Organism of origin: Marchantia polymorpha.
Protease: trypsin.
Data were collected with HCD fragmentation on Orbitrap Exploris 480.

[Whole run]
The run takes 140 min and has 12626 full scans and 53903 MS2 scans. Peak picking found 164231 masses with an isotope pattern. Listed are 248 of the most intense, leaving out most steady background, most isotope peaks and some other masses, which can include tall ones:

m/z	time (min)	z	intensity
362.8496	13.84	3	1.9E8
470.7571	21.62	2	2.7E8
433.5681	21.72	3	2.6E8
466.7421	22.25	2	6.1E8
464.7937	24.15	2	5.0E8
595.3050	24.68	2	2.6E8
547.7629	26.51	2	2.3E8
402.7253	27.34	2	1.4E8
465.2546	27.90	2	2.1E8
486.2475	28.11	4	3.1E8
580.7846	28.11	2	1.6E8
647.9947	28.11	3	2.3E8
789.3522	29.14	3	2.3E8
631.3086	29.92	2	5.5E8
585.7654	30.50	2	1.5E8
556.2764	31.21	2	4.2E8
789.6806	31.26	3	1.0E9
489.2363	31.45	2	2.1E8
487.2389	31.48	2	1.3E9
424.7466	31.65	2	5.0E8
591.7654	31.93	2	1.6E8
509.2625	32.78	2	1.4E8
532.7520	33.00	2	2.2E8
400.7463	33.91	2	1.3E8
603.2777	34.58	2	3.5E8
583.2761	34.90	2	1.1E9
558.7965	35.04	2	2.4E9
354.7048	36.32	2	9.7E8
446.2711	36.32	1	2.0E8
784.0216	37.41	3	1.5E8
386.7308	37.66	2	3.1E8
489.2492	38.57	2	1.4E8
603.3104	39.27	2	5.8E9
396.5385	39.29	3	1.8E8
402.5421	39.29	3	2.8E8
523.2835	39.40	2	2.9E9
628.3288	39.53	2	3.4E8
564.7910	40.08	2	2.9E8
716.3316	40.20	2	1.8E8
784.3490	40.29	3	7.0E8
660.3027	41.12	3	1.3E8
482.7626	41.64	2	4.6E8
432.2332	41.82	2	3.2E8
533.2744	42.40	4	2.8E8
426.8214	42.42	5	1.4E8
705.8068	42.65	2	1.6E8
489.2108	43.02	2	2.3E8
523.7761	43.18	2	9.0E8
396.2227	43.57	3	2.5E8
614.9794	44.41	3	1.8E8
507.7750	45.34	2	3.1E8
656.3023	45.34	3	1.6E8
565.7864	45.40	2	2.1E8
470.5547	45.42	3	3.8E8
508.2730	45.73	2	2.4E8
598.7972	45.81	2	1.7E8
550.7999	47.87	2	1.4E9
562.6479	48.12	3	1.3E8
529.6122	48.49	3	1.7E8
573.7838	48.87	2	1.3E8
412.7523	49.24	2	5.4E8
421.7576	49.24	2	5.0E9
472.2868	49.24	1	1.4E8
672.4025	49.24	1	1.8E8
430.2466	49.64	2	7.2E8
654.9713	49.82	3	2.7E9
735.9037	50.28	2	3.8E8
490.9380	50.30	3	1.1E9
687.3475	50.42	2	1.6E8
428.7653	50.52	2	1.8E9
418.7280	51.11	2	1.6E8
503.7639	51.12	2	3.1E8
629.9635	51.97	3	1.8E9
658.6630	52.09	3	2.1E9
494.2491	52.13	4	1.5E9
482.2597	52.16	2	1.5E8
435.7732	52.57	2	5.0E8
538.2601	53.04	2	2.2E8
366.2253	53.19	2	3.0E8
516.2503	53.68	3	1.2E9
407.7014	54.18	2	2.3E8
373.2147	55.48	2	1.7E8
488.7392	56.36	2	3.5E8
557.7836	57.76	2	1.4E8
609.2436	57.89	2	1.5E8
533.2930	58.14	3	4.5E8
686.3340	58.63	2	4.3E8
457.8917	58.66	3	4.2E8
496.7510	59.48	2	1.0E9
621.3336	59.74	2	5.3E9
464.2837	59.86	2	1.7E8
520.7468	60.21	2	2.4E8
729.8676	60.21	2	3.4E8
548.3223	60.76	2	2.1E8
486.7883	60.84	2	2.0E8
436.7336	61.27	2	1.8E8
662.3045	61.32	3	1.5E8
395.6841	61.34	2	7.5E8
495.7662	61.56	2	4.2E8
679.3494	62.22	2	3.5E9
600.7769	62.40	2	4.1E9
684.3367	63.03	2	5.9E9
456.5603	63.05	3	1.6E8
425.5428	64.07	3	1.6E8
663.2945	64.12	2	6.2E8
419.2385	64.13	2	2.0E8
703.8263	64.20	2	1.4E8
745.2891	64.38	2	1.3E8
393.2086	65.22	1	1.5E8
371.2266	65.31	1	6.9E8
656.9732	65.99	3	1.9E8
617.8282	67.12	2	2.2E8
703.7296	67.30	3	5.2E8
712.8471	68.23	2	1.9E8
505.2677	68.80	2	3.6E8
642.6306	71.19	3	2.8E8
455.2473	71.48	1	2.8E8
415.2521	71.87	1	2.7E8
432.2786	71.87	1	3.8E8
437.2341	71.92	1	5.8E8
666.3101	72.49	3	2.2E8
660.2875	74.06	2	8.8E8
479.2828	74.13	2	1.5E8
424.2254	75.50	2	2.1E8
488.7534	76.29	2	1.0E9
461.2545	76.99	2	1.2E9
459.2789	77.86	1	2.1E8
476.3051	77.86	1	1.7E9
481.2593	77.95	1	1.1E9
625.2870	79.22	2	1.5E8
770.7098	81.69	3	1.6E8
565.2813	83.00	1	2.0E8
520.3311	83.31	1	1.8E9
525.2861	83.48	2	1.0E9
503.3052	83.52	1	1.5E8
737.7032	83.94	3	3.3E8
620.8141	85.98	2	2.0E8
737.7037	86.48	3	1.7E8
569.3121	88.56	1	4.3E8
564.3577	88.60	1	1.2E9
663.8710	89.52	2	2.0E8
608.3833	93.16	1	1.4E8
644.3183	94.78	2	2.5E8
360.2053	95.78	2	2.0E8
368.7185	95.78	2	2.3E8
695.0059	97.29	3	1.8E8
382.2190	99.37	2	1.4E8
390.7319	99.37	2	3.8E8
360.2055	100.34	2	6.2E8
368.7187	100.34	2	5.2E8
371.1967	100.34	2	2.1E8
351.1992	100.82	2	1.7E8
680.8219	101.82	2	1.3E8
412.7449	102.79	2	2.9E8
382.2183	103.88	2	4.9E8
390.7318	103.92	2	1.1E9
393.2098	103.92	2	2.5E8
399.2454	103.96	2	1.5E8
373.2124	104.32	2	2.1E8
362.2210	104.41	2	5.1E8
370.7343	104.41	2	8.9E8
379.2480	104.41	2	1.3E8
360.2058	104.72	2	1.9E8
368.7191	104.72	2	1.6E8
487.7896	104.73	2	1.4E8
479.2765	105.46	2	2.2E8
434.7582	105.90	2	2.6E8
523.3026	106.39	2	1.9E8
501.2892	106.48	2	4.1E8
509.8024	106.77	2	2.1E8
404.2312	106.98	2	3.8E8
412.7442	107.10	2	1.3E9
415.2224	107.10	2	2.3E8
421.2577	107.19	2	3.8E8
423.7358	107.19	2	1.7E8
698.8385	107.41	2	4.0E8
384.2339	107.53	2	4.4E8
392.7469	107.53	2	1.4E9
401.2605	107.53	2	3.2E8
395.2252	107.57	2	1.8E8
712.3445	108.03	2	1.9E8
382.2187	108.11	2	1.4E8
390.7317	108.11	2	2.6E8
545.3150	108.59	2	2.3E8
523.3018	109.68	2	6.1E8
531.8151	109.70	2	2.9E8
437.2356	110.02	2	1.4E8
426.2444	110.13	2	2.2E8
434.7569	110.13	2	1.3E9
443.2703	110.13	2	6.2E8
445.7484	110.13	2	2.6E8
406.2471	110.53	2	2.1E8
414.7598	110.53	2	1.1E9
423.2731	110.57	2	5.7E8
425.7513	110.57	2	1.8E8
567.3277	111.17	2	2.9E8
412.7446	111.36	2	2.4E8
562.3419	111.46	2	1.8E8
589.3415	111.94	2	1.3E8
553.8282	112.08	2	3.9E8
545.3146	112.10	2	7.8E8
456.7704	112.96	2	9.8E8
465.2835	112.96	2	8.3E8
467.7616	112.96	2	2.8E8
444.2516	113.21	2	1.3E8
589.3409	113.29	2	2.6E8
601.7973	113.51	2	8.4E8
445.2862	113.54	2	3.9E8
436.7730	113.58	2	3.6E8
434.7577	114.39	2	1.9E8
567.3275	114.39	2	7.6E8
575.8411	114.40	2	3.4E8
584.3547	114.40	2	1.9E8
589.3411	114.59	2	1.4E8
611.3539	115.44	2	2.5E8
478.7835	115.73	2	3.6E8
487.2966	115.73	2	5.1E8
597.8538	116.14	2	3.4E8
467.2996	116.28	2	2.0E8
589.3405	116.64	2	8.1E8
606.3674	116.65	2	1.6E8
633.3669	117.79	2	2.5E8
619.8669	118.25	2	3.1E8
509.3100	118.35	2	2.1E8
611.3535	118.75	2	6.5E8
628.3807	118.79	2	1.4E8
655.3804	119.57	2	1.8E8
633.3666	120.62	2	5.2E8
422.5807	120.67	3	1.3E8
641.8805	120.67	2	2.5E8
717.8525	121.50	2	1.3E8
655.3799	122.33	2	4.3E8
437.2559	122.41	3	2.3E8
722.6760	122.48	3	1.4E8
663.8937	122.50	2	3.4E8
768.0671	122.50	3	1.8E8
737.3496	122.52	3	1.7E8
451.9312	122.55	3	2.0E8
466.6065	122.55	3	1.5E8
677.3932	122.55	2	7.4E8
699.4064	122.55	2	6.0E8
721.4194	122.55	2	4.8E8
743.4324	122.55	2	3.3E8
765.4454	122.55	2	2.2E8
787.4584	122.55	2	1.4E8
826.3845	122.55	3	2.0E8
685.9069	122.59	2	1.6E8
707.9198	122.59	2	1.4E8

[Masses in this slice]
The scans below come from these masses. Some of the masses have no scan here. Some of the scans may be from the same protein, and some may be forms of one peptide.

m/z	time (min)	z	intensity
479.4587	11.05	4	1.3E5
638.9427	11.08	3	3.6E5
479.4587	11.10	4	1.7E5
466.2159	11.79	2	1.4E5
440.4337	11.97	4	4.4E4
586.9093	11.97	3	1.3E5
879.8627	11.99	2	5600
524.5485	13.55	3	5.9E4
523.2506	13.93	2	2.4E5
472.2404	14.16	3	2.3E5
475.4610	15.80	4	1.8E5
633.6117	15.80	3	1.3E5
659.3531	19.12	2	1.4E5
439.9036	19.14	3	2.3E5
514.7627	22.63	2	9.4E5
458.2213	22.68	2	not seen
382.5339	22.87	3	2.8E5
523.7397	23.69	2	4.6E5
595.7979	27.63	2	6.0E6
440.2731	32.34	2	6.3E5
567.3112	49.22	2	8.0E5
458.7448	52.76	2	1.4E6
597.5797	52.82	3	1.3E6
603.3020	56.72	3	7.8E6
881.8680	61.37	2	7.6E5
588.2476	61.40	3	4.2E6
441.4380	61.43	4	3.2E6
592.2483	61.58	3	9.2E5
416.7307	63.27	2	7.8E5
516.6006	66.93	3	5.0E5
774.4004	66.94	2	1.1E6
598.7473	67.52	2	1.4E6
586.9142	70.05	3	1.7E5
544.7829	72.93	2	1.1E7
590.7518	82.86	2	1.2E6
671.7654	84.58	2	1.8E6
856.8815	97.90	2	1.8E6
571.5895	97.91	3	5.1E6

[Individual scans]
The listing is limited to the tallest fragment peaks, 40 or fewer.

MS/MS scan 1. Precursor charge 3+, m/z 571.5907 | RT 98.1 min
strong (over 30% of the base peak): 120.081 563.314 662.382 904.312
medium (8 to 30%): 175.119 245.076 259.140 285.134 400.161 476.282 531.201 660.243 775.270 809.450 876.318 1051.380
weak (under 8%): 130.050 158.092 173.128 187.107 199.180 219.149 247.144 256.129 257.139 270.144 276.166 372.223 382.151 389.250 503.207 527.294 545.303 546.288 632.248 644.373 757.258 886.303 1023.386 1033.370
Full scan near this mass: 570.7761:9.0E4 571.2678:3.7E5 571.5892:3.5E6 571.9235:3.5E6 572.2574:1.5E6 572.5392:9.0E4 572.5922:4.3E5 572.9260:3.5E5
Ranked matches: {"HFDMEDEFVSSITR": 0.99}
Annotation:
  175.119 y(1)
  276.166 y(2)
  389.250 y(3)
  476.282 y(4)
  563.314 y(5)
  662.382 y(6)
  809.450 y(7)
  285.134 b(2)
  400.161 b(3)
  531.201 b(4)
  660.243 b(5)
  775.270 b(6)
  904.312 b(7)
  1051.380 b(8)
  158.092 y(1)-NH3
  259.140 y(2)-NH3
  372.223 y(3)-NH3
  545.303 y(5)-H2O
  546.288 y(5)-NH3
  644.373 y(6)-H2O
  382.151 b(3)-H2O
  757.258 b(6)-H2O
  886.303 b(7)-H2O
  1033.370 b(8)-H2O
  257.139 a(2)
  503.207 a(4)
  632.248 a(5)
  876.318 a(7)
  1023.386 a(8)
  187.107 VS internal
  219.149 FV-CO internal
  245.076 ED internal
  247.144 FV internal
  120.081 Imm-F

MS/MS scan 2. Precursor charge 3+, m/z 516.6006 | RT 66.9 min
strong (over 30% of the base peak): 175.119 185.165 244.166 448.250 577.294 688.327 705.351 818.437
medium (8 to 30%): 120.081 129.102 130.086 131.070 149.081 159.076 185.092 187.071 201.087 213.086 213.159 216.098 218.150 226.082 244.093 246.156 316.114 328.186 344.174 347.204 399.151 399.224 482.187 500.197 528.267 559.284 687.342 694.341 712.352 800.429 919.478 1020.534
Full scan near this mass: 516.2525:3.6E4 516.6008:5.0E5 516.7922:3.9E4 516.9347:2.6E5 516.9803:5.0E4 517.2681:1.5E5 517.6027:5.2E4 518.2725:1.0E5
Ranked matches: {"VIDAETTLQETTAR": 0.99}
Annotation:
  175.119 y(1)
  246.156 y(2)
  347.204 y(3)
  448.250 y(4)
  577.294 y(5)
  705.351 y(6)
  818.437 y(7)
  919.478 y(8)
  1020.534 y(9)
  213.159 b(2)
  328.186 b(3)
  399.224 b(4)
  528.267 b(5)
  559.284 y(5)-H2O
  687.342 y(6)-H2O
  688.327 y(6)-NH3
  344.174 y(6)-H2O 2+
  800.429 y(7)-H2O
  712.352 b(7)-H2O
  185.165 a(2)
  159.076 DA-CO internal
  187.071 DA internal
  201.087 AE internal
  316.114 DAE internal

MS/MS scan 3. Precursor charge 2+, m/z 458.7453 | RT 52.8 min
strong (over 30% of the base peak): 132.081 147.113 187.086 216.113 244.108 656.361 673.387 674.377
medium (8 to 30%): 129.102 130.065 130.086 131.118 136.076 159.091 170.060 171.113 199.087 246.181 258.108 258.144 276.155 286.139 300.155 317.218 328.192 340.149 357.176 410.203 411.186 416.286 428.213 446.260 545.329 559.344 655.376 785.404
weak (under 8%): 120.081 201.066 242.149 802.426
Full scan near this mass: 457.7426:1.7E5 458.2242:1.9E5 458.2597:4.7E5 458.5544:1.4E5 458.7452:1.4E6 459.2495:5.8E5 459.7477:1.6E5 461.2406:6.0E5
Ranked matches: {"GWQEVAVK": 0.99}
Annotation:
  147.113 y(1)
  246.181 y(2)
  317.218 y(3)
  416.286 y(4)
  545.329 y(5)
  673.387 y(6)
  244.108 b(2)
  129.102 y(1)-H2O
  130.086 y(1)-NH3
  655.376 y(6)-H2O
  656.361 y(6)-NH3
  328.192 y(6)-H2O 2+
  216.113 a(2)
  171.113 VA internal
  258.108 QE internal
  300.155 EVA internal
  357.176 QEV internal
  428.213 QEVA internal
  159.091 Imm-W

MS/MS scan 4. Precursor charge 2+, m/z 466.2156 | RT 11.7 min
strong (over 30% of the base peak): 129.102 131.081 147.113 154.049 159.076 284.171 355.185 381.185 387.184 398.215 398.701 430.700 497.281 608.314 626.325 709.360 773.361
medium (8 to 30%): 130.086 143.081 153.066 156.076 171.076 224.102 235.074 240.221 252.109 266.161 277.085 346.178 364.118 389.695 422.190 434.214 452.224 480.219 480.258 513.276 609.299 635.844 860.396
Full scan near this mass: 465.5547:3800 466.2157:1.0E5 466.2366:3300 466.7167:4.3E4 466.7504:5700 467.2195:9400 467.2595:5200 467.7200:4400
Ranked matches: {"ASM(+15.99)EVNHK": 0.99}
Annotation:
  147.113 y(1)
  284.171 y(2)
  398.215 y(3)
  497.281 y(4)
  626.325 y(5)
  773.361 y(6)
  387.184 y(6) 2+
  860.396 y(7)
  430.700 y(7) 2+
  159.076 b(2)
  129.102 y(1)-H2O
  130.086 y(1)-NH3
  266.161 y(2)-H2O
  381.185 y(3)-NH3
  480.258 y(4)-NH3
  608.314 y(5)-H2O
  609.299 y(5)-NH3
  709.360 y(6)-CH4SO
  355.185 y(6)-CH4SO 2+
  398.701 y(7)-CH4SO 2+
  422.190 y(7)-NH3 2+
  131.081 a(2)
  235.074 SM(+15.99) internal
  252.109 NH internal
  277.085 M(+15.99)E internal
  364.118 SM(+15.99)E internal
  480.219 EVNH internal

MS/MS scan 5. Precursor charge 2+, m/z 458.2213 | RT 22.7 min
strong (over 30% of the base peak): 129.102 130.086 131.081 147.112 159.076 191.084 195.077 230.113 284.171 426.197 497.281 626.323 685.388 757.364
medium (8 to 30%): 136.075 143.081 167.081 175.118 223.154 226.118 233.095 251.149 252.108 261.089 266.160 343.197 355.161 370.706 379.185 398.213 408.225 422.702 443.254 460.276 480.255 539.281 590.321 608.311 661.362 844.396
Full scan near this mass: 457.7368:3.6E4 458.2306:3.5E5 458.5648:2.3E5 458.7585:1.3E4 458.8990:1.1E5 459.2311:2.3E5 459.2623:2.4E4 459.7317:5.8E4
Relative to scan 4, this peptide measures about 15.99 Da lighter. The peaks in common include scan 4's b(2), y(1), y(2), y(3), y(4) and y(5). Moved by the same mass, divided by the ion's charge: scan 4's y(6) to 757.364, y(6) 2+ to 379.185, y(7) to 844.396, y(7) 2+ to 422.702.
Ranked matches: {"ASMEVNHK": 0.99}
Annotation:
  147.112 y(1)
  284.171 y(2)
  398.213 y(3)
  497.281 y(4)
  626.323 y(5)
  757.364 y(6)
  379.185 y(6) 2+
  844.396 y(7)
  422.702 y(7) 2+
  159.076 b(2)
  129.102 y(1)-H2O
  130.086 y(1)-NH3
  266.160 y(2)-H2O
  480.255 y(4)-NH3
  608.311 y(5)-H2O
  131.081 a(2)
  233.095 ME-CO internal
  252.108 NH internal
  261.089 ME internal

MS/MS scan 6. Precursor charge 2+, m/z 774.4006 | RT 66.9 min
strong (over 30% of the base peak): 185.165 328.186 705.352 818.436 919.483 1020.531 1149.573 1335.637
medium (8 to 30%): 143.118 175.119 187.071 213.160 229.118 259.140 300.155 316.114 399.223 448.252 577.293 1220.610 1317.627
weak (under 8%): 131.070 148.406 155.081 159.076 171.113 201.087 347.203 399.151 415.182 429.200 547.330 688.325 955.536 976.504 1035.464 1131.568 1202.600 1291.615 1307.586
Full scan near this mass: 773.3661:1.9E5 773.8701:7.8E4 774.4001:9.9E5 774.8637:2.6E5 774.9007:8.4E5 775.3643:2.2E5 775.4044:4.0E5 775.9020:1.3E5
The same neutral mass as scan 2, at another charge and at about the same time. Shared peaks include scan 2's y(1), y(3), y(4), y(5), y(6), y(7), y(8) and y(9).
Ranked matches: {"VIDAETTLQETTAR": 0.99}
Annotation:
  175.119 y(1)
  347.203 y(3)
  448.252 y(4)
  577.293 y(5)
  705.352 y(6)
  818.436 y(7)
  919.483 y(8)
  1020.531 y(9)
  1149.573 y(10)
  1220.610 y(11)
  1335.637 y(12)
  213.160 b(2)
  328.186 b(3)
  399.223 b(4)
  688.325 y(6)-NH3
  1131.568 y(10)-H2O
  1202.600 y(11)-H2O
  1317.627 y(12)-H2O
  185.165 a(2)
  159.076 DA-CO internal
  187.071 DA internal
  201.087 AE internal
  229.118 ID internal
  300.155 IDA internal
  316.114 DAE internal
  429.200 IDAE internal

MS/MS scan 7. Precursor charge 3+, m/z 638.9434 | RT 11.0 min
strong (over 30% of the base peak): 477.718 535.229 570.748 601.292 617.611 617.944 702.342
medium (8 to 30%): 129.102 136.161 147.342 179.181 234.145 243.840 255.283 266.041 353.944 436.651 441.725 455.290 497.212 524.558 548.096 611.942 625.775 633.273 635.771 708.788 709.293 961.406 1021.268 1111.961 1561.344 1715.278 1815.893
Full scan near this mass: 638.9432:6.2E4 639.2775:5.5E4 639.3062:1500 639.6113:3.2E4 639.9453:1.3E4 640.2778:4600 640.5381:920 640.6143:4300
Ranked matches: {"RVTEDTHDDAEM(+15.99)HQSK": 0.90}
Annotation:
  234.145 y(2)
  961.406 y(8)
  601.292 b(5)
  702.342 b(6)
  477.718 b(8) 2+
  535.229 b(9) 2+
  570.748 b(10) 2+
  708.788 b(12) 2+
  129.102 y(1)-H2O
  617.611 precursor-CH4SO 3+
  633.273 precursor-NH3 3+
  617.944 precursor-CH4SO 3+ 13C
  709.293 b(12) 2+ 13C

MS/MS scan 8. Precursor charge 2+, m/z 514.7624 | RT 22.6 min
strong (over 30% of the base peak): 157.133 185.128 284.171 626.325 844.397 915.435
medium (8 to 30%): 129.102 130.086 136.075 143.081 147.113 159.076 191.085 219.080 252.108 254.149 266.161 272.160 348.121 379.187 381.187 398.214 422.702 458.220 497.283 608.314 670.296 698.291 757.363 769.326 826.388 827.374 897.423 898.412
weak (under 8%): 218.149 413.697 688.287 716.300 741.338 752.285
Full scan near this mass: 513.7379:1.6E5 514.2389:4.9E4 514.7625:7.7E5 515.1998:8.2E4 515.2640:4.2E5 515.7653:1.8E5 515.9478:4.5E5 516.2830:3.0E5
Against scan 5, this peptide measures about 113.08 Da heavier. Recurring here: that scan's y(2), y(3), y(4), y(5), y(6), y(6) 2+, y(7) and y(7) 2+. Moved by the same mass: that scan's b(2) to 272.160 (b(3) here).
Ranked matches: {"IASMEVNHK": 0.99}
Annotation:
  147.113 y(1)
  284.171 y(2)
  398.214 y(3)
  497.283 y(4)
  626.325 y(5)
  757.363 y(6)
  379.187 y(6) 2+
  844.397 y(7)
  422.702 y(7) 2+
  915.435 y(8)
  458.220 y(8) 2+
  185.128 b(2)
  272.160 b(3)
  129.102 y(1)-H2O
  130.086 y(1)-NH3
  266.161 y(2)-H2O
  381.187 y(3)-NH3
  608.314 y(5)-H2O
  826.388 y(7)-H2O
  827.374 y(7)-NH3
  413.697 y(7)-H2O 2+
  897.423 y(8)-H2O
  898.412 y(8)-NH3
  254.149 b(3)-H2O
  157.133 a(2)
  159.076 AS internal
  191.085 SM-CO internal
  219.080 SM internal
  252.108 NH internal
  348.121 SME internal

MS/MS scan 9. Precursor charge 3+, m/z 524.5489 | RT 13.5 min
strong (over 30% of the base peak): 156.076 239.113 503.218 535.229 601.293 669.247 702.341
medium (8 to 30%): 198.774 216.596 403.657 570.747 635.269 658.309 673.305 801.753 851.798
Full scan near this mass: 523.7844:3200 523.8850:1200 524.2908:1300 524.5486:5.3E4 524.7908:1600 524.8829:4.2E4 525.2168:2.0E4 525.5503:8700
Against scan 7, this peptide measures about 343.18 Da lighter. Shared peaks include scan 7's b(5), b(6), b(9) 2+ and b(10) 2+.
Ranked matches: {"RVTEDTHDDAEM(+15.99)H": 0.98}
Annotation:
  156.076 y(1)
  601.293 b(5)
  702.341 b(6)
  535.229 b(9) 2+
  570.747 b(10) 2+
  635.269 b(11) 2+
  239.113 y(2)-CH4SO
  669.247 y(6)-CH4SO
  503.218 precursor-CH4SO 3+

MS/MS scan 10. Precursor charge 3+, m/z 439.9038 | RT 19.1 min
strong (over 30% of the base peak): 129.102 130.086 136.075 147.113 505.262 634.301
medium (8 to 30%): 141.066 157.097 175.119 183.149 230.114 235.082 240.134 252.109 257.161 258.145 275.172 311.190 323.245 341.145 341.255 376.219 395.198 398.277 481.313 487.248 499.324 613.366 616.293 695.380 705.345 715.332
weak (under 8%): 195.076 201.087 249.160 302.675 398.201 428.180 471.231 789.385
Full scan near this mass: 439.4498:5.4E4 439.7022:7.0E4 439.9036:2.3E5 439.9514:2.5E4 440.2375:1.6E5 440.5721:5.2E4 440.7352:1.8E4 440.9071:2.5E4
Ranked matches: {"KIVGTNAEETQK": 0.99}
Annotation:
  147.113 y(1)
  275.172 y(2)
  376.219 y(3)
  505.262 y(4)
  634.301 y(5)
  705.345 y(6)
  341.255 b(3)
  398.277 b(4)
  499.324 b(5)
  613.366 b(6)
  129.102 y(1)-H2O
  130.086 y(1)-NH3
  257.161 y(2)-H2O
  258.145 y(2)-NH3
  487.248 y(4)-H2O
  616.293 y(5)-H2O
  323.245 b(3)-H2O
  481.313 b(5)-H2O
  157.097 VG internal
  201.087 AE internal
  230.114 TQ internal

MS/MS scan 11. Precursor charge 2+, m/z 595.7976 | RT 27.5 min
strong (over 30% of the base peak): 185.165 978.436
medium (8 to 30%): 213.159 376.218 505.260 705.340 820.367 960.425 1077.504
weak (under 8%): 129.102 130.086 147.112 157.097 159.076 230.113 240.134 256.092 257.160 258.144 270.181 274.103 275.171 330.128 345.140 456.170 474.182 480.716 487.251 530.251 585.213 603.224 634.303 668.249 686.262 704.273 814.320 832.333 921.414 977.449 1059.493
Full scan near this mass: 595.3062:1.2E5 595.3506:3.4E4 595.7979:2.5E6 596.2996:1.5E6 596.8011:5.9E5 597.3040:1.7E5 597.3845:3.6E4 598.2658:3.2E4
Against scan 10, the neutral mass is about 127.11 Da lighter. Shared peaks include scan 10's y(1), y(2), y(3), y(4), y(5) and y(6).
Ranked matches: {"IVGTN(+0.98)AEETQK": 0.99}
Annotation:
  147.112 y(1)
  275.171 y(2)
  376.218 y(3)
  505.260 y(4)
  634.303 y(5)
  705.340 y(6)
  820.367 y(7)
  921.414 y(8)
  978.436 y(9)
  1077.504 y(10)
  213.159 b(2)
  270.181 b(3)
  129.102 y(1)-H2O
  130.086 y(1)-NH3
  257.160 y(2)-H2O
  258.144 y(2)-NH3
  487.251 y(4)-H2O
  960.425 y(9)-H2O
  480.716 y(9)-H2O 2+
  1059.493 y(10)-H2O
  530.251 y(10)-H2O 2+
  185.165 a(2)
  157.097 VG internal
  159.076 GT internal
  230.113 TQ internal
  256.092 GTN(+0.98)-H2O internal
  274.103 GTN(+0.98) internal
  330.128 AEE internal
  345.140 GTN(+0.98)A internal

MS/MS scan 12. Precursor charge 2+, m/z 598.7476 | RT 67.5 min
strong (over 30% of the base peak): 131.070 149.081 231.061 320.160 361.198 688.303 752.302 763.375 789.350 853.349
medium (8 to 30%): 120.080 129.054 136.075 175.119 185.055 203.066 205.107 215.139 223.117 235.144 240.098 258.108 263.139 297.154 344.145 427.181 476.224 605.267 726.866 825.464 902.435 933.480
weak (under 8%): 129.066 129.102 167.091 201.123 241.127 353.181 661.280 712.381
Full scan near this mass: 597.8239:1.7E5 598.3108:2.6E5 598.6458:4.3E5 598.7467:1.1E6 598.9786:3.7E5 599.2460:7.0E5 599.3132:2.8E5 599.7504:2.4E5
Ranked matches: {"DDLTM(+15.99)EDWR": 0.99}
Annotation:
  175.119 y(1)
  361.198 y(2)
  476.224 y(3)
  605.267 y(4)
  752.302 y(5)
  853.349 y(6)
  427.181 y(6) 2+
  231.061 b(2)
  344.145 b(3)
  688.303 y(5)-CH4SO
  789.350 y(6)-CH4SO
  902.435 y(7)-CH4SO
  203.066 a(2)

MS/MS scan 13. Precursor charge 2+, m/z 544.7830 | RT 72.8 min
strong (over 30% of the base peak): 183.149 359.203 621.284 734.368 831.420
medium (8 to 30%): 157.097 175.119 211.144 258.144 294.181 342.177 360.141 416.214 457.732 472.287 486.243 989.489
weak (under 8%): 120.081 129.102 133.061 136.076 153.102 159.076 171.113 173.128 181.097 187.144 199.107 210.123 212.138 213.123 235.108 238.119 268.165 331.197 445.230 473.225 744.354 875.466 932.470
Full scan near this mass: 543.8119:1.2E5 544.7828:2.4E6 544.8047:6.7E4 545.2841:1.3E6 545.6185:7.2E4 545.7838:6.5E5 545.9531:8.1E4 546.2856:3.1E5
Ranked matches: {"VGTPLC(+45.99)IPSR": 0.99}
Annotation:
  175.119 y(1)
  359.203 y(3)
  472.287 y(4)
  621.284 y(5)
  734.368 y(6)
  831.420 y(7)
  416.214 y(7) 2+
  932.470 y(8)
  989.489 y(9)
  157.097 b(2)
  258.144 b(3)
  342.177 y(3)-NH3
  457.732 y(8)-H2O 2+
  486.243 y(9)-H2O 2+
  129.102 a(2)
  159.076 GT internal
  171.113 TP-CO internal
  181.097 TP-H2O internal
  183.149 PL-CO internal
  199.107 TP internal
  211.144 PL internal
  360.141 PLC(+45.99) internal
  473.225 PLC(+45.99)I internal

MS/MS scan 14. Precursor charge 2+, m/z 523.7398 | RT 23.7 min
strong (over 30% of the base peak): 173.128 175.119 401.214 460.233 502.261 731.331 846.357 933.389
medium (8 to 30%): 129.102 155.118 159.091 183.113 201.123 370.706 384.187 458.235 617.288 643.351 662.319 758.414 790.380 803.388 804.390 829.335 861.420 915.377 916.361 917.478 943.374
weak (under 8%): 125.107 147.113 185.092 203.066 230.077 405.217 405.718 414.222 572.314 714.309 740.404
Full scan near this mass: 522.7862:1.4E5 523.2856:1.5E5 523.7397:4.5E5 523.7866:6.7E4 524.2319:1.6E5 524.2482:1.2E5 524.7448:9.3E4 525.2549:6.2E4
Ranked matches: {"LSDNDTPER": 0.99}
Annotation:
  175.119 y(1)
  401.214 y(3)
  502.261 y(4)
  617.288 y(5)
  731.331 y(6)
  846.357 y(7)
  933.389 y(8)
  201.123 b(2)
  384.187 y(3)-NH3
  714.309 y(6)-NH3
  829.335 y(7)-NH3
  915.377 y(8)-H2O
  916.361 y(8)-NH3
  183.113 b(2)-H2O
  173.128 a(2)
  203.066 SD internal
  230.077 DN internal

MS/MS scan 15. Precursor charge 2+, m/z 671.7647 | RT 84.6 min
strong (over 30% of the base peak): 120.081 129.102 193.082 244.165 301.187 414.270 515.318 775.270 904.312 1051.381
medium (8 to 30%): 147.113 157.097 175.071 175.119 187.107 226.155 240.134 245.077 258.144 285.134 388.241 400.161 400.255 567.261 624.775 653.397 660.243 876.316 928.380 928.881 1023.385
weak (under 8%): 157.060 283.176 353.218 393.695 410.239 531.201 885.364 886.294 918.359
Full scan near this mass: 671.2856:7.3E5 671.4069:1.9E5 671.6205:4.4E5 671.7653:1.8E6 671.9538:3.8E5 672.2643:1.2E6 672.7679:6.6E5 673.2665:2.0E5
Against scan 1, the neutral mass is about 370.24 Da lighter. Recurring here: that scan's b(2), b(3), b(4), b(5), b(6), b(7) and b(8). Shifted by that mass: scan 1's y(5) to 193.082 (y(2) here).
Ranked matches: {"HFDMEDEFVSS": 0.99}
Annotation:
  193.082 y(2)
  285.134 b(2)
  400.161 b(3)
  531.201 b(4)
  660.243 b(5)
  775.270 b(6)
  904.312 b(7)
  1051.381 b(8)
  175.071 y(2)-H2O
  886.294 b(7)-H2O
  876.316 a(7)
  1023.385 a(8)
  120.081 Imm-F

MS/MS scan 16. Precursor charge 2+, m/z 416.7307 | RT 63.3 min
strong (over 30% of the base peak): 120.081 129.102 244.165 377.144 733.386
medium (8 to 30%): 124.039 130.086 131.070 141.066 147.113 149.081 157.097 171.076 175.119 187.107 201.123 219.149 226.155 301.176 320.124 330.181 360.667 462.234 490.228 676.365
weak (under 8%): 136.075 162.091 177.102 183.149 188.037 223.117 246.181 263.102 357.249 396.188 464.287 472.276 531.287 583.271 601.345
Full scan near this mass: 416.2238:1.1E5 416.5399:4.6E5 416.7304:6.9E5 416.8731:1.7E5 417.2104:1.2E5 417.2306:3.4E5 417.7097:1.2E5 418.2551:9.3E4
Ranked matches: {"VGGFDIPK": 0.99}
Annotation:
  147.113 y(1)
  244.165 y(2)
  357.249 y(3)
  472.276 y(4)
  676.365 y(6)
  733.386 y(7)
  157.097 b(2)
  130.086 y(1)-NH3
  226.155 y(2)-H2O
  129.102 a(2)
  263.102 FD internal
  320.124 GFD internal
  377.144 GGFD internal
  120.081 Imm-F

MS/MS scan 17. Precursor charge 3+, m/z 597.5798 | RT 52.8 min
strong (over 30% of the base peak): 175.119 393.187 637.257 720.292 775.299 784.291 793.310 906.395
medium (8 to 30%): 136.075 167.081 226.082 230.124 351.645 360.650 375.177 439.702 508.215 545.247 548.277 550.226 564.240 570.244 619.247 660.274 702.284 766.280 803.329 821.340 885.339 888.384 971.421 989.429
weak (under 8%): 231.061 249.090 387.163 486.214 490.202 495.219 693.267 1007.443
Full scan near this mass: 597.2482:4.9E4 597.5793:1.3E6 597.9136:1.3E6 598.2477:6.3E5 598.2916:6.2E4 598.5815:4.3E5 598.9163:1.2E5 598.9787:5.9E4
Ranked matches: {"ENYRDDLTM(+15.99)EDW(+31.99)R": 0.90}
Annotation:
  175.119 y(1)
  393.187 y(2)
  508.215 y(3)
  637.257 y(4)
  784.291 y(5)
  885.339 y(6)
  793.310 b(6)
  906.395 b(7)
  1007.443 b(8)
  375.177 y(2)-H2O
  490.202 y(3)-H2O
  619.247 y(4)-H2O
  720.292 y(5)-CH4SO
  766.280 y(5)-H2O
  821.340 y(6)-CH4SO
  226.082 b(2)-H2O
  545.247 b(4)-H2O
  660.274 b(5)-H2O
  775.299 b(6)-H2O
  888.384 b(7)-H2O
  989.429 b(8)-H2O
  495.219 b(8)-H2O 2+
  231.061 DD internal
  249.090 TM(+15.99) internal
  387.163 RDD internal
  550.226 YRDD internal
  136.075 Imm-Y

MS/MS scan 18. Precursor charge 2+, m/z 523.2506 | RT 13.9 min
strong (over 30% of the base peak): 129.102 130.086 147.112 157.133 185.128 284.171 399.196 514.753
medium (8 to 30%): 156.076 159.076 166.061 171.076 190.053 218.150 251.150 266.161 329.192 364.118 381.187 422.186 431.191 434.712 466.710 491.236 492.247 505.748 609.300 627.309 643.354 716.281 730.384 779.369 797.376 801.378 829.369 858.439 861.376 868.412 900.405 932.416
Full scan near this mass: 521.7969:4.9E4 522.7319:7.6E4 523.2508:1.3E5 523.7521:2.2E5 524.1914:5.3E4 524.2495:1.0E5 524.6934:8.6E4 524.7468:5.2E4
Against scan 8, the neutral mass is about 16.98 Da heavier. The peaks in common include that scan's b(2), y(1) and y(2). Moved by the same mass, divided by the ion's charge: scan 8's y(7) to 861.376, y(7) 2+ to 431.191, y(8) to 932.416, y(8) 2+ to 466.710.
Ranked matches: {"IASM(+15.99)EVN(+0.98)HK": 0.99}
Annotation:
  147.112 y(1)
  284.171 y(2)
  399.196 y(3)
  627.309 y(5)
  861.376 y(7)
  431.191 y(7) 2+
  932.416 y(8)
  466.710 y(8) 2+
  185.128 b(2)
  129.102 y(1)-H2O
  130.086 y(1)-NH3
  266.161 y(2)-H2O
  381.187 y(3)-H2O
  609.300 y(5)-H2O
  797.376 y(7)-CH4SO
  422.186 y(7)-H2O 2+
  868.412 y(8)-CH4SO
  434.712 y(8)-CH4SO 2+
  157.133 a(2)
  159.076 AS internal
  364.118 SM(+15.99)E internal

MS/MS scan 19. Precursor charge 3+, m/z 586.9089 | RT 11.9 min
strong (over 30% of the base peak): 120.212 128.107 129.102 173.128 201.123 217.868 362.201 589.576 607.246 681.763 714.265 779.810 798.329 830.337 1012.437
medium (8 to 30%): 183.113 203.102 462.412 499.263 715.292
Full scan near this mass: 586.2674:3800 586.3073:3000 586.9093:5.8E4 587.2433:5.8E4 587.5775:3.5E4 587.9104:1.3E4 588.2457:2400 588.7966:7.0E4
Ranked matches: {"VTEDTHDDAEM(+15.99)HQSK": 0.99}
Annotation:
  362.201 y(3)
  499.263 y(4)
  607.246 y(10) 2+
  715.292 y(12) 2+
  779.810 y(13) 2+
  830.337 y(14) 2+
  201.123 b(2)
  798.329 b(7)
  129.102 y(1)-H2O
  1012.437 y(9)-CH4SO
  183.113 b(2)-H2O
  173.128 a(2)

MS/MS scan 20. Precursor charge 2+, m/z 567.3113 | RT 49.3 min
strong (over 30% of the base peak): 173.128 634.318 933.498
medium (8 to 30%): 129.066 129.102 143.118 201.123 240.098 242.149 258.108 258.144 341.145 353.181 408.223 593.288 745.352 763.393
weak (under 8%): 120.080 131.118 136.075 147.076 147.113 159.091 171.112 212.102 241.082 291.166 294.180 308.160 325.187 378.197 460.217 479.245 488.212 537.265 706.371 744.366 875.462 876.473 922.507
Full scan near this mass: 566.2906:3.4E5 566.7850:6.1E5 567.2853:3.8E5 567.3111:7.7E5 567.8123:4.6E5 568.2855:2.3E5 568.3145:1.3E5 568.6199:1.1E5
Ranked matches: {"TVGLGLNTSSGK": 0.99}
Annotation:
  147.113 y(1)
  291.166 y(3)
  378.197 y(4)
  479.245 y(5)
  593.288 y(6)
  706.371 y(7)
  763.393 y(8)
  876.473 y(9)
  933.498 y(10)
  201.123 b(2)
  258.144 b(3)
  129.102 y(1)-H2O
  173.128 a(2)
  143.118 GL-CO internal
  171.112 GL internal

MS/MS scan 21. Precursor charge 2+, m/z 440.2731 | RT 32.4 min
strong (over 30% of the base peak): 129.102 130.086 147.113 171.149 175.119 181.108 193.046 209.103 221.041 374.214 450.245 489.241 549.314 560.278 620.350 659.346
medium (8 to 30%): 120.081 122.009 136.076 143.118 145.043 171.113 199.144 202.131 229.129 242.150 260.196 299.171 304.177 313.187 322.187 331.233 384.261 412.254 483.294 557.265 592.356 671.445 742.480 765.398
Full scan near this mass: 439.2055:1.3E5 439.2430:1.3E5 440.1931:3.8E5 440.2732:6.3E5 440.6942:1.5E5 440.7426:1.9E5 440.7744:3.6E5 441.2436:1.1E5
Ranked matches: {"HALGAVAIK": 0.99}
Annotation:
  147.113 y(1)
  260.196 y(2)
  331.233 y(3)
  671.445 y(7)
  742.480 y(8)
  209.103 b(2)
  322.187 b(3)
  450.245 b(5)
  549.314 b(6)
  620.350 b(7)
  129.102 y(1)-H2O
  130.086 y(1)-NH3
  304.177 b(3)-H2O
  181.108 a(2)
  592.356 a(7)
  143.118 LG-CO internal
  171.113 LG internal
  242.150 ALG internal
  299.171 GAVA internal
  313.187 ALGA internal
Likely co-fragmented peptide: C(+45.99)AVADGAAR (2+, m/z 440.19): y(1) 175.119, b(2) 221.041, y(4) 374.214, y(5) 489.241, y(6) 560.278, y(7) 659.346

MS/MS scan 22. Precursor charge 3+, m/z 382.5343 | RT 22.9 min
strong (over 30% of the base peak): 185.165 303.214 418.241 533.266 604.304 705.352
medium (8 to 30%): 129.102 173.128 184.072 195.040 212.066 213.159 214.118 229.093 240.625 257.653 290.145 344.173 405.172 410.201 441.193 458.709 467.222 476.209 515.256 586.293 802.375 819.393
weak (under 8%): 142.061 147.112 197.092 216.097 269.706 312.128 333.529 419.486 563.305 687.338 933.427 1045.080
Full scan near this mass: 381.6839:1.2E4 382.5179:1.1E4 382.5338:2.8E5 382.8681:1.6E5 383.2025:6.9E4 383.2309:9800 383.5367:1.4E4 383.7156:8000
Ranked matches: no peptide assigned

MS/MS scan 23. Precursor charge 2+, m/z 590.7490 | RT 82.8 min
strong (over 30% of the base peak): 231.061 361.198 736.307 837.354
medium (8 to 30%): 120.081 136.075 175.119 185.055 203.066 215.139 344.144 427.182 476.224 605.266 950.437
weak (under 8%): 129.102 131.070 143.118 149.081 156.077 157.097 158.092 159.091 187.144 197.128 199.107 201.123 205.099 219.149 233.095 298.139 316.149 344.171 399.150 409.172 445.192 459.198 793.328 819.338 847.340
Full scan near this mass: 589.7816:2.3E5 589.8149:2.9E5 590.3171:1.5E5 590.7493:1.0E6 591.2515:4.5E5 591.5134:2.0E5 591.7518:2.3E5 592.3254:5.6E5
Against scan 12, this peptide measures about 16.00 Da lighter. The peaks in common include scan 12's b(2), b(3), y(1), y(2), y(3) and y(4). Shifted by that mass: that scan's y(5) to 736.307, y(6) to 837.354.
Ranked matches: {"DDLTMEDWR": 0.99}
Annotation:
  175.119 y(1)
  361.198 y(2)
  476.224 y(3)
  605.266 y(4)
  736.307 y(5)
  837.354 y(6)
  950.437 y(7)
  231.061 b(2)
  344.144 b(3)
  445.192 b(4)
  158.092 y(1)-NH3
  344.171 y(2)-NH3
  459.198 y(3)-NH3
  819.338 y(6)-H2O
  427.182 b(4)-H2O
  203.066 a(2)
  316.149 a(3)
  187.144 LT-CO internal
  197.128 LT-H2O internal
  205.099 TM-CO internal
  215.139 LT internal
  233.095 TM internal
  159.091 Imm-W

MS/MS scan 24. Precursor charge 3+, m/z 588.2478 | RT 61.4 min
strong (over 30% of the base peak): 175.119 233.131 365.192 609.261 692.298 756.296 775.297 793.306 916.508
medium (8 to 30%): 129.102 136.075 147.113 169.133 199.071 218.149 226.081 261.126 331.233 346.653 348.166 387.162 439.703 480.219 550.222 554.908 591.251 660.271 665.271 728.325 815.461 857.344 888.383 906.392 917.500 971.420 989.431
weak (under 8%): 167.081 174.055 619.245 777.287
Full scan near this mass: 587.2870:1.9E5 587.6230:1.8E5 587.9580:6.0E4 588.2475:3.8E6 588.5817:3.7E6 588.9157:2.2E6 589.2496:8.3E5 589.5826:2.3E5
Compared with scan 17, the neutral mass is about 28.00 Da lighter. Recurring here: that scan's b(6), b(7) and y(1). Shifted by that mass: that scan's y(2) to 365.192, y(3) to 480.219, y(4) to 609.261, y(5) to 756.296, y(6) to 857.344.
Ranked matches: {"ENYRDDLTM(+15.99)EDW(+3.99)R": 0.90}
Annotation:
  175.119 y(1)
  365.192 y(2)
  480.219 y(3)
  609.261 y(4)
  756.296 y(5)
  857.344 y(6)
  793.306 b(6)
  906.392 b(7)
  348.166 y(2)-NH3
  591.251 y(4)-H2O
  692.298 y(5)-CH4SO
  226.081 b(2)-H2O
  660.271 b(5)-H2O
  775.297 b(6)-H2O
  888.383 b(7)-H2O
  989.431 b(8)-H2O
  387.162 RDD internal
  550.222 YRDD internal
  136.075 Imm-Y

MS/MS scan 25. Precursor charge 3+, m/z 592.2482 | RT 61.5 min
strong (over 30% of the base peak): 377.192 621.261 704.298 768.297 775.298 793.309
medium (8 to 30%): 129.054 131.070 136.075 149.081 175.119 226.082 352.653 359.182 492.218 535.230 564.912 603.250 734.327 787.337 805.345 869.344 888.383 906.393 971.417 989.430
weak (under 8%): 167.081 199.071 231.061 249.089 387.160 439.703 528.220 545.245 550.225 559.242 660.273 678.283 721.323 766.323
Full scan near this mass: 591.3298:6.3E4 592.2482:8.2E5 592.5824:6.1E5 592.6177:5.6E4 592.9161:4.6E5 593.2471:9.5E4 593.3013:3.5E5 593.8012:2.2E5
Compared with scan 24, this peptide measures about 12.00 Da heavier. The peaks in common include scan 24's b(6), b(7) and y(1). Shifted by that mass: that scan's y(2) to 377.192, y(3) to 492.218, y(4) to 621.261, y(5) to 768.297, y(6) to 869.344.
Ranked matches: {"ENYRDDLTM(+15.99)EDW(+15.99)R": 0.90}
Annotation:
  175.119 y(1)
  377.192 y(2)
  492.218 y(3)
  621.261 y(4)
  768.297 y(5)
  869.344 y(6)
  766.323 y(11) 2+
  678.283 b(5)
  793.309 b(6)
  906.393 b(7)
  359.182 y(2)-H2O
  603.250 y(4)-H2O
  704.298 y(5)-CH4SO
  805.345 y(6)-CH4SO
  734.327 y(11)-CH4SO 2+
  226.082 b(2)-H2O
  545.245 b(4)-H2O
  660.273 b(5)-H2O
  775.298 b(6)-H2O
  888.383 b(7)-H2O
  989.430 b(8)-H2O
  231.061 DD internal
  249.089 TM(+15.99) internal
  387.160 RDD internal
  550.225 YRDD internal
  136.075 Imm-Y

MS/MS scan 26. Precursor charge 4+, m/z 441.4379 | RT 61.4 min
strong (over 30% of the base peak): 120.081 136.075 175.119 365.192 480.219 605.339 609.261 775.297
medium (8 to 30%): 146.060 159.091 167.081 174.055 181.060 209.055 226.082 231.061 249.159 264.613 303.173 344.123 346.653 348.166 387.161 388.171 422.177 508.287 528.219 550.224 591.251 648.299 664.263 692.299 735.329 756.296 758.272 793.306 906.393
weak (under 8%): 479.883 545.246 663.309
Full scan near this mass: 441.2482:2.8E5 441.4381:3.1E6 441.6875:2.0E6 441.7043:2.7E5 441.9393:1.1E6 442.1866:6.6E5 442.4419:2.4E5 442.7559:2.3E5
Same neutral mass as scan 24, at another charge and at about the same time. Shared peaks include that scan's b(6), b(7), y(1), y(2), y(3), y(4) and y(5).
Ranked matches: {"ENYRDDLTM(+15.99)EDW(+3.99)R": 0.90}
Annotation:
  175.119 y(1)
  365.192 y(2)
  480.219 y(3)
  609.261 y(4)
  756.296 y(5)
  793.306 b(6)
  906.393 b(7)
  348.166 y(2)-NH3
  591.251 y(4)-H2O
  692.299 y(5)-CH4SO
  226.082 b(2)-H2O
  775.297 b(6)-H2O
  231.061 DD internal
  387.161 RDD internal
  550.224 YRDD internal
  136.075 Imm-Y
  159.091 Imm-W

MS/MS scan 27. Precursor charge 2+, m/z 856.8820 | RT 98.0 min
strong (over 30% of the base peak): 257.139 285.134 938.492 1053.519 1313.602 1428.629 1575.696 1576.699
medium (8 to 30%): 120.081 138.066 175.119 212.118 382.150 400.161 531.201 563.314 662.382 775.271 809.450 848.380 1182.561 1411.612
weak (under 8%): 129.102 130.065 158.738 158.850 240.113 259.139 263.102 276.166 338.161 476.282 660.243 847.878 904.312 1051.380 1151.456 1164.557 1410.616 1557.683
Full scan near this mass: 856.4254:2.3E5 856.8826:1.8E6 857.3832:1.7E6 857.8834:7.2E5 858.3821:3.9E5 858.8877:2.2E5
The same neutral mass as scan 1, at another charge and at about the same time. Shared peaks include that scan's b(7), b(8), y(1), y(2), y(4), y(5), y(6) and y(7).
Ranked matches: {"HFDMEDEFVSSITR": 0.99}
Annotation:
  175.119 y(1)
  276.166 y(2)
  476.282 y(4)
  563.314 y(5)
  662.382 y(6)
  809.450 y(7)
  938.492 y(8)
  1053.519 y(9)
  1182.561 y(10)
  1313.602 y(11)
  1428.629 y(12)
  1575.696 y(13)
  285.134 b(2)
  400.161 b(3)
  531.201 b(4)
  660.243 b(5)
  775.271 b(6)
  904.312 b(7)
  1051.380 b(8)
  259.139 y(2)-NH3
  1164.557 y(10)-H2O
  1410.616 y(12)-H2O
  1411.612 y(12)-NH3
  1557.683 y(13)-H2O
  382.150 b(3)-H2O
  257.139 a(2)
  847.878 precursor-H2O 2+
  263.102 FD internal
  120.081 Imm-F
  848.380 precursor-H2O 2+ 13C
  1576.699 y(13) 13C

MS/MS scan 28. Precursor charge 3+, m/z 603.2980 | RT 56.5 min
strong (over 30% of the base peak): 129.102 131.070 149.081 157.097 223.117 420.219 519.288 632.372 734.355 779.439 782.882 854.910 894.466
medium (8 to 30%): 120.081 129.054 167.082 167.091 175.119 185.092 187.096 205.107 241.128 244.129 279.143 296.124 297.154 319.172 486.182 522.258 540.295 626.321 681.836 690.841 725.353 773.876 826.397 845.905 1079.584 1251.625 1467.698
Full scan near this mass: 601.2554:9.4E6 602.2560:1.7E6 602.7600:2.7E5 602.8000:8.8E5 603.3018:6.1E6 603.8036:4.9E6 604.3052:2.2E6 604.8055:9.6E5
Ranked matches: {"VGSPSEGDGKDFLVTGSR": 0.99}
Annotation:
  175.119 y(1)
  319.172 y(3)
  420.219 y(4)
  519.288 y(5)
  632.372 y(6)
  779.439 y(7)
  894.466 y(8)
  1079.584 y(10)
  540.295 y(10) 2+
  1251.625 y(12)
  626.321 y(12) 2+
  690.841 y(13) 2+
  1467.698 y(14)
  734.355 y(14) 2+
  782.882 y(15) 2+
  522.258 y(15) 3+
  826.397 y(16) 2+
  854.910 y(17) 2+
  157.097 b(2)
  244.129 b(3)
  773.876 b(16) 2+
  681.836 y(13)-H2O 2+
  725.353 y(14)-H2O 2+
  845.905 y(17)-H2O 2+
  129.102 a(2)
  167.082 SP-H2O internal
  185.092 SP internal
  486.182 PSEGD internal
  120.081 Imm-F

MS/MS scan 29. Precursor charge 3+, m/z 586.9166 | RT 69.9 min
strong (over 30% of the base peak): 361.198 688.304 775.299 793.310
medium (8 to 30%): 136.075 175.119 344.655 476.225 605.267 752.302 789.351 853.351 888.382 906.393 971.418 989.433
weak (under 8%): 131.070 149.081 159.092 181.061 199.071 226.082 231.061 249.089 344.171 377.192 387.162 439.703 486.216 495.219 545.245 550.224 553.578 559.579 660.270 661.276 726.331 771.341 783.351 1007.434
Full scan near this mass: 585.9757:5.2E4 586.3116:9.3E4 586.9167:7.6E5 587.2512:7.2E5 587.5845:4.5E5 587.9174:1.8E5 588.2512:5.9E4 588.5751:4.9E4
Against scan 25, the neutral mass is about 15.99 Da lighter. The peaks in common include scan 25's b(6), b(7) and y(1). Moved by the same mass: scan 25's y(2) to 361.198, y(3) to 476.225, y(4) to 605.267, y(5) to 752.302, y(6) to 853.351.
Ranked matches: {"ENYRDDLTM(+15.99)EDWR": 0.99}
Annotation:
  175.119 y(1)
  361.198 y(2)
  476.225 y(3)
  605.267 y(4)
  752.302 y(5)
  853.351 y(6)
  793.310 b(6)
  906.393 b(7)
  1007.434 b(8)
  344.171 y(2)-NH3
  688.304 y(5)-CH4SO
  789.351 y(6)-CH4SO
  226.082 b(2)-H2O
  545.245 b(4)-H2O
  660.270 b(5)-H2O
  775.299 b(6)-H2O
  888.382 b(7)-H2O
  989.433 b(8)-H2O
  495.219 b(8)-H2O 2+
  231.061 DD internal
  249.089 TM(+15.99) internal
  387.162 RDD internal
  550.224 YRDD internal
  136.075 Imm-Y
  159.092 Imm-W

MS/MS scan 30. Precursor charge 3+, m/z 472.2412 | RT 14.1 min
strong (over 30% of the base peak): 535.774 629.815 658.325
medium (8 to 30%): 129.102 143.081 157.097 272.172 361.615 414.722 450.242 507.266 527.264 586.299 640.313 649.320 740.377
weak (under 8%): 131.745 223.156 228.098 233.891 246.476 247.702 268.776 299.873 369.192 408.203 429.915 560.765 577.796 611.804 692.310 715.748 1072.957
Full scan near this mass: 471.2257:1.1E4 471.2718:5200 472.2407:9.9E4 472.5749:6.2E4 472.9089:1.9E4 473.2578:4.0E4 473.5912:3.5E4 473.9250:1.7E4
Ranked matches: {"VGSTGNAANNTRPR": 0.99}
Annotation:
  272.172 y(2)
  414.722 y(7) 2+
  450.242 y(8) 2+
  507.266 y(9) 2+
  535.774 y(10) 2+
  586.299 y(11) 2+
  629.815 y(12) 2+
  157.097 b(2)
  658.325 b(8)
  740.377 y(6)-NH3
  527.264 y(10)-NH3 2+
  577.796 y(11)-NH3 2+
  649.320 y(13)-H2O 2+
  640.313 b(8)-H2O
  611.804 b(13)-H2O 2+
  129.102 a(2)
  143.081 AA internal

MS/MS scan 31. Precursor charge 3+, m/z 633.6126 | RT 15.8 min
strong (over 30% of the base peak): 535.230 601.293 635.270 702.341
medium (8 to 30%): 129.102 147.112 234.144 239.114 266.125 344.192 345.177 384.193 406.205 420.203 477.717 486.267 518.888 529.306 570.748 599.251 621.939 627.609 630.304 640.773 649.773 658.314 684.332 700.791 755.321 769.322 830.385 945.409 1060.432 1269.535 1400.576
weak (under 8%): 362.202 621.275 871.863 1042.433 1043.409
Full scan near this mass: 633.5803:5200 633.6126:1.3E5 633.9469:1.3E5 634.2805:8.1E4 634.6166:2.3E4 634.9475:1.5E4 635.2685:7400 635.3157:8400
Compared with scan 7, this peptide measures about 15.99 Da lighter. The peaks in common include that scan's b(5), b(6), b(8) 2+, b(9) 2+, b(10) 2+ and y(2). Moved by the same mass, divided by the ion's charge: scan 7's b(12) 2+ to 700.791, y(8) to 945.409.
Ranked matches: {"RVTEDTHDDAEMHQSK": 0.99}
Annotation:
  147.112 y(1)
  234.144 y(2)
  362.202 y(3)
  630.304 y(5)
  830.385 y(7)
  945.409 y(8)
  1060.432 y(9)
  599.251 y(10) 2+
  649.773 y(11) 2+
  871.863 y(15) 2+
  486.267 b(4)
  601.293 b(5)
  702.341 b(6)
  420.203 b(7) 2+
  477.717 b(8) 2+
  535.230 b(9) 2+
  570.748 b(10) 2+
  1269.535 b(11)
  635.270 b(11) 2+
  1400.576 b(12)
  700.791 b(12) 2+
  769.322 b(13) 2+
  129.102 y(1)-H2O
  344.192 y(3)-H2O
  345.177 y(3)-NH3
  1042.433 y(9)-H2O
  1043.409 y(9)-NH3
  640.773 y(11)-H2O 2+
  684.332 b(6)-H2O
  627.609 precursor-H2O 3+
  239.114 TH internal
  266.125 HQ internal

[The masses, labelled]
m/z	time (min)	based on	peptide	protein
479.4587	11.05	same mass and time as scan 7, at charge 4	RVTEDTHDDAEM(+15.99)HQSK	Uncharacterized protein (A0AAF6BQF0)
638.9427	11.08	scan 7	RVTEDTHDDAEM(+15.99)HQSK	Uncharacterized protein (A0AAF6BQF0)
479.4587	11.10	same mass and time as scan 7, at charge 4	RVTEDTHDDAEM(+15.99)HQSK	Uncharacterized protein (A0AAF6BQF0)
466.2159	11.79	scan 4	ASM(+15.99)EVNHK	Eukaryotic translation initiation factor 5B (A0A176VVP8)
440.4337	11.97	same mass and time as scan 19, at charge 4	VTEDTHDDAEM(+15.99)HQSK	Uncharacterized protein (A0AAF6BQF0)
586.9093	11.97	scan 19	VTEDTHDDAEM(+15.99)HQSK	Uncharacterized protein (A0AAF6BQF0)
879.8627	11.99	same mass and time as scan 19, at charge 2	VTEDTHDDAEM(+15.99)HQSK	Uncharacterized protein (A0AAF6BQF0)
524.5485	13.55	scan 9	RVTEDTHDDAEM(+15.99)H	Uncharacterized protein (A0AAF6BQF0)
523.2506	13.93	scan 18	IASM(+15.99)EVN(+0.98)HK	Eukaryotic translation initiation factor 5B (A0A176VVP8)
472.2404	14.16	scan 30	VGSTGNAANNTRPR	Uncharacterized protein (A0AAF6BQF0)
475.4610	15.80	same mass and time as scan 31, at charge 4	RVTEDTHDDAEMHQSK	Uncharacterized protein (A0AAF6BQF0)
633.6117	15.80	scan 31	RVTEDTHDDAEMHQSK	Uncharacterized protein (A0AAF6BQF0)
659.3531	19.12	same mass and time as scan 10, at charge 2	KIVGTNAEETQK	Eukaryotic translation initiation factor 5B (A0A176VVP8)
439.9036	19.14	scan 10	KIVGTNAEETQK	Eukaryotic translation initiation factor 5B (A0A176VVP8)
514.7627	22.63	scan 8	IASMEVNHK	Eukaryotic translation initiation factor 5B (A0A176VVP8)
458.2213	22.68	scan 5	ASMEVNHK	Eukaryotic translation initiation factor 5B (A0A176VVP8)
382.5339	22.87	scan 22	not assigned	-
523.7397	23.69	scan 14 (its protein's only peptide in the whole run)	LSDNDTPER	Protein phosphatase (A0A176WS36) (rests on one peptide)
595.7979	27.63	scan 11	IVGTN(+0.98)AEETQK	Eukaryotic translation initiation factor 5B (A0A176VVP8)
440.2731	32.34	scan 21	HALGAVAIK	PsbP C-terminal domain-containing protein (A0A176VFK9)
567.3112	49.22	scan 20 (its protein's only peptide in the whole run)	TVGLGLNTSSGK	PROP1-like PPR domain-containing protein (A0AAF6B1Q3) (rests on one peptide)
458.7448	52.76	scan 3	GWQEVAVK	PsbP C-terminal domain-containing protein (A0A176VFK9)
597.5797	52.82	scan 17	ENYRDDLTM(+15.99)EDW(+31.99)R	Eukaryotic translation initiation factor 5B (A0A176VVP8)
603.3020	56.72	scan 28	VGSPSEGDGKDFLVTGSR	Uncharacterized protein (A0AAF6BQF0)
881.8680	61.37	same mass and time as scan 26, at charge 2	ENYRDDLTM(+15.99)EDW(+3.99)R	Eukaryotic translation initiation factor 5B (A0A176VVP8)
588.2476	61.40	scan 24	ENYRDDLTM(+15.99)EDW(+3.99)R	Eukaryotic translation initiation factor 5B (A0A176VVP8)
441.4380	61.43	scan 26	ENYRDDLTM(+15.99)EDW(+3.99)R	Eukaryotic translation initiation factor 5B (A0A176VVP8)
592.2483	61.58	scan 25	ENYRDDLTM(+15.99)EDW(+15.99)R	Eukaryotic translation initiation factor 5B (A0A176VVP8)
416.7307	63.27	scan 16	VGGFDIPK	Cytochrome P450 (A0A176VT05)
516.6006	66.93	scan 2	VIDAETTLQETTAR	N-acetyltransferase domain-containing protein (A0A176VS21)
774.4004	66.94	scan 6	VIDAETTLQETTAR	N-acetyltransferase domain-containing protein (A0A176VS21)
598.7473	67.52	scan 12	DDLTM(+15.99)EDWR	Eukaryotic translation initiation factor 5B (A0A176VVP8)
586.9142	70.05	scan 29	ENYRDDLTM(+15.99)EDWR	Eukaryotic translation initiation factor 5B (A0A176VVP8)
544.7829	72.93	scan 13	VGTPLC(+45.99)IPSR	Eukaryotic translation initiation factor 5B (A0A176VVP8)
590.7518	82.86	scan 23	DDLTMEDWR	Eukaryotic translation initiation factor 5B (A0A176VVP8)
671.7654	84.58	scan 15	HFDMEDEFVSS	Eukaryotic translation initiation factor 5B (A0A176VVP8)
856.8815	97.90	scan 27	HFDMEDEFVSSITR	Eukaryotic translation initiation factor 5B (A0A176VVP8)
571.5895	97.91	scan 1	HFDMEDEFVSSITR	Eukaryotic translation initiation factor 5B (A0A176VVP8)

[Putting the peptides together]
- Scans 1, 4, 5, 8, 10, 11, 12, 13, 15, 17, 18, 23, 24, 25, 26, 27 and 29: 9 peptides of Eukaryotic translation initiation factor 5B (AXG93_4242s1090, A0A176VVP8). These scans cover residues 1436-1445, 1453-1461, 1475-1486, 1491-1504 and 1512-1524 of its 1601 residues.
- Scans 3 and 21: 2 peptides of PsbP C-terminal domain-containing protein (AXG93_698s1060, A0A176VFK9). These scans cover residues 108-115 and 198-206 of its 239 residues.
- Scans 7, 9, 19, 28, 30 and 31: 5 peptides of Uncharacterized protein (Mp_6g09950, A0AAF6BQF0). These scans cover residues 4-17, 43-60 and 565-580 of its 766 residues.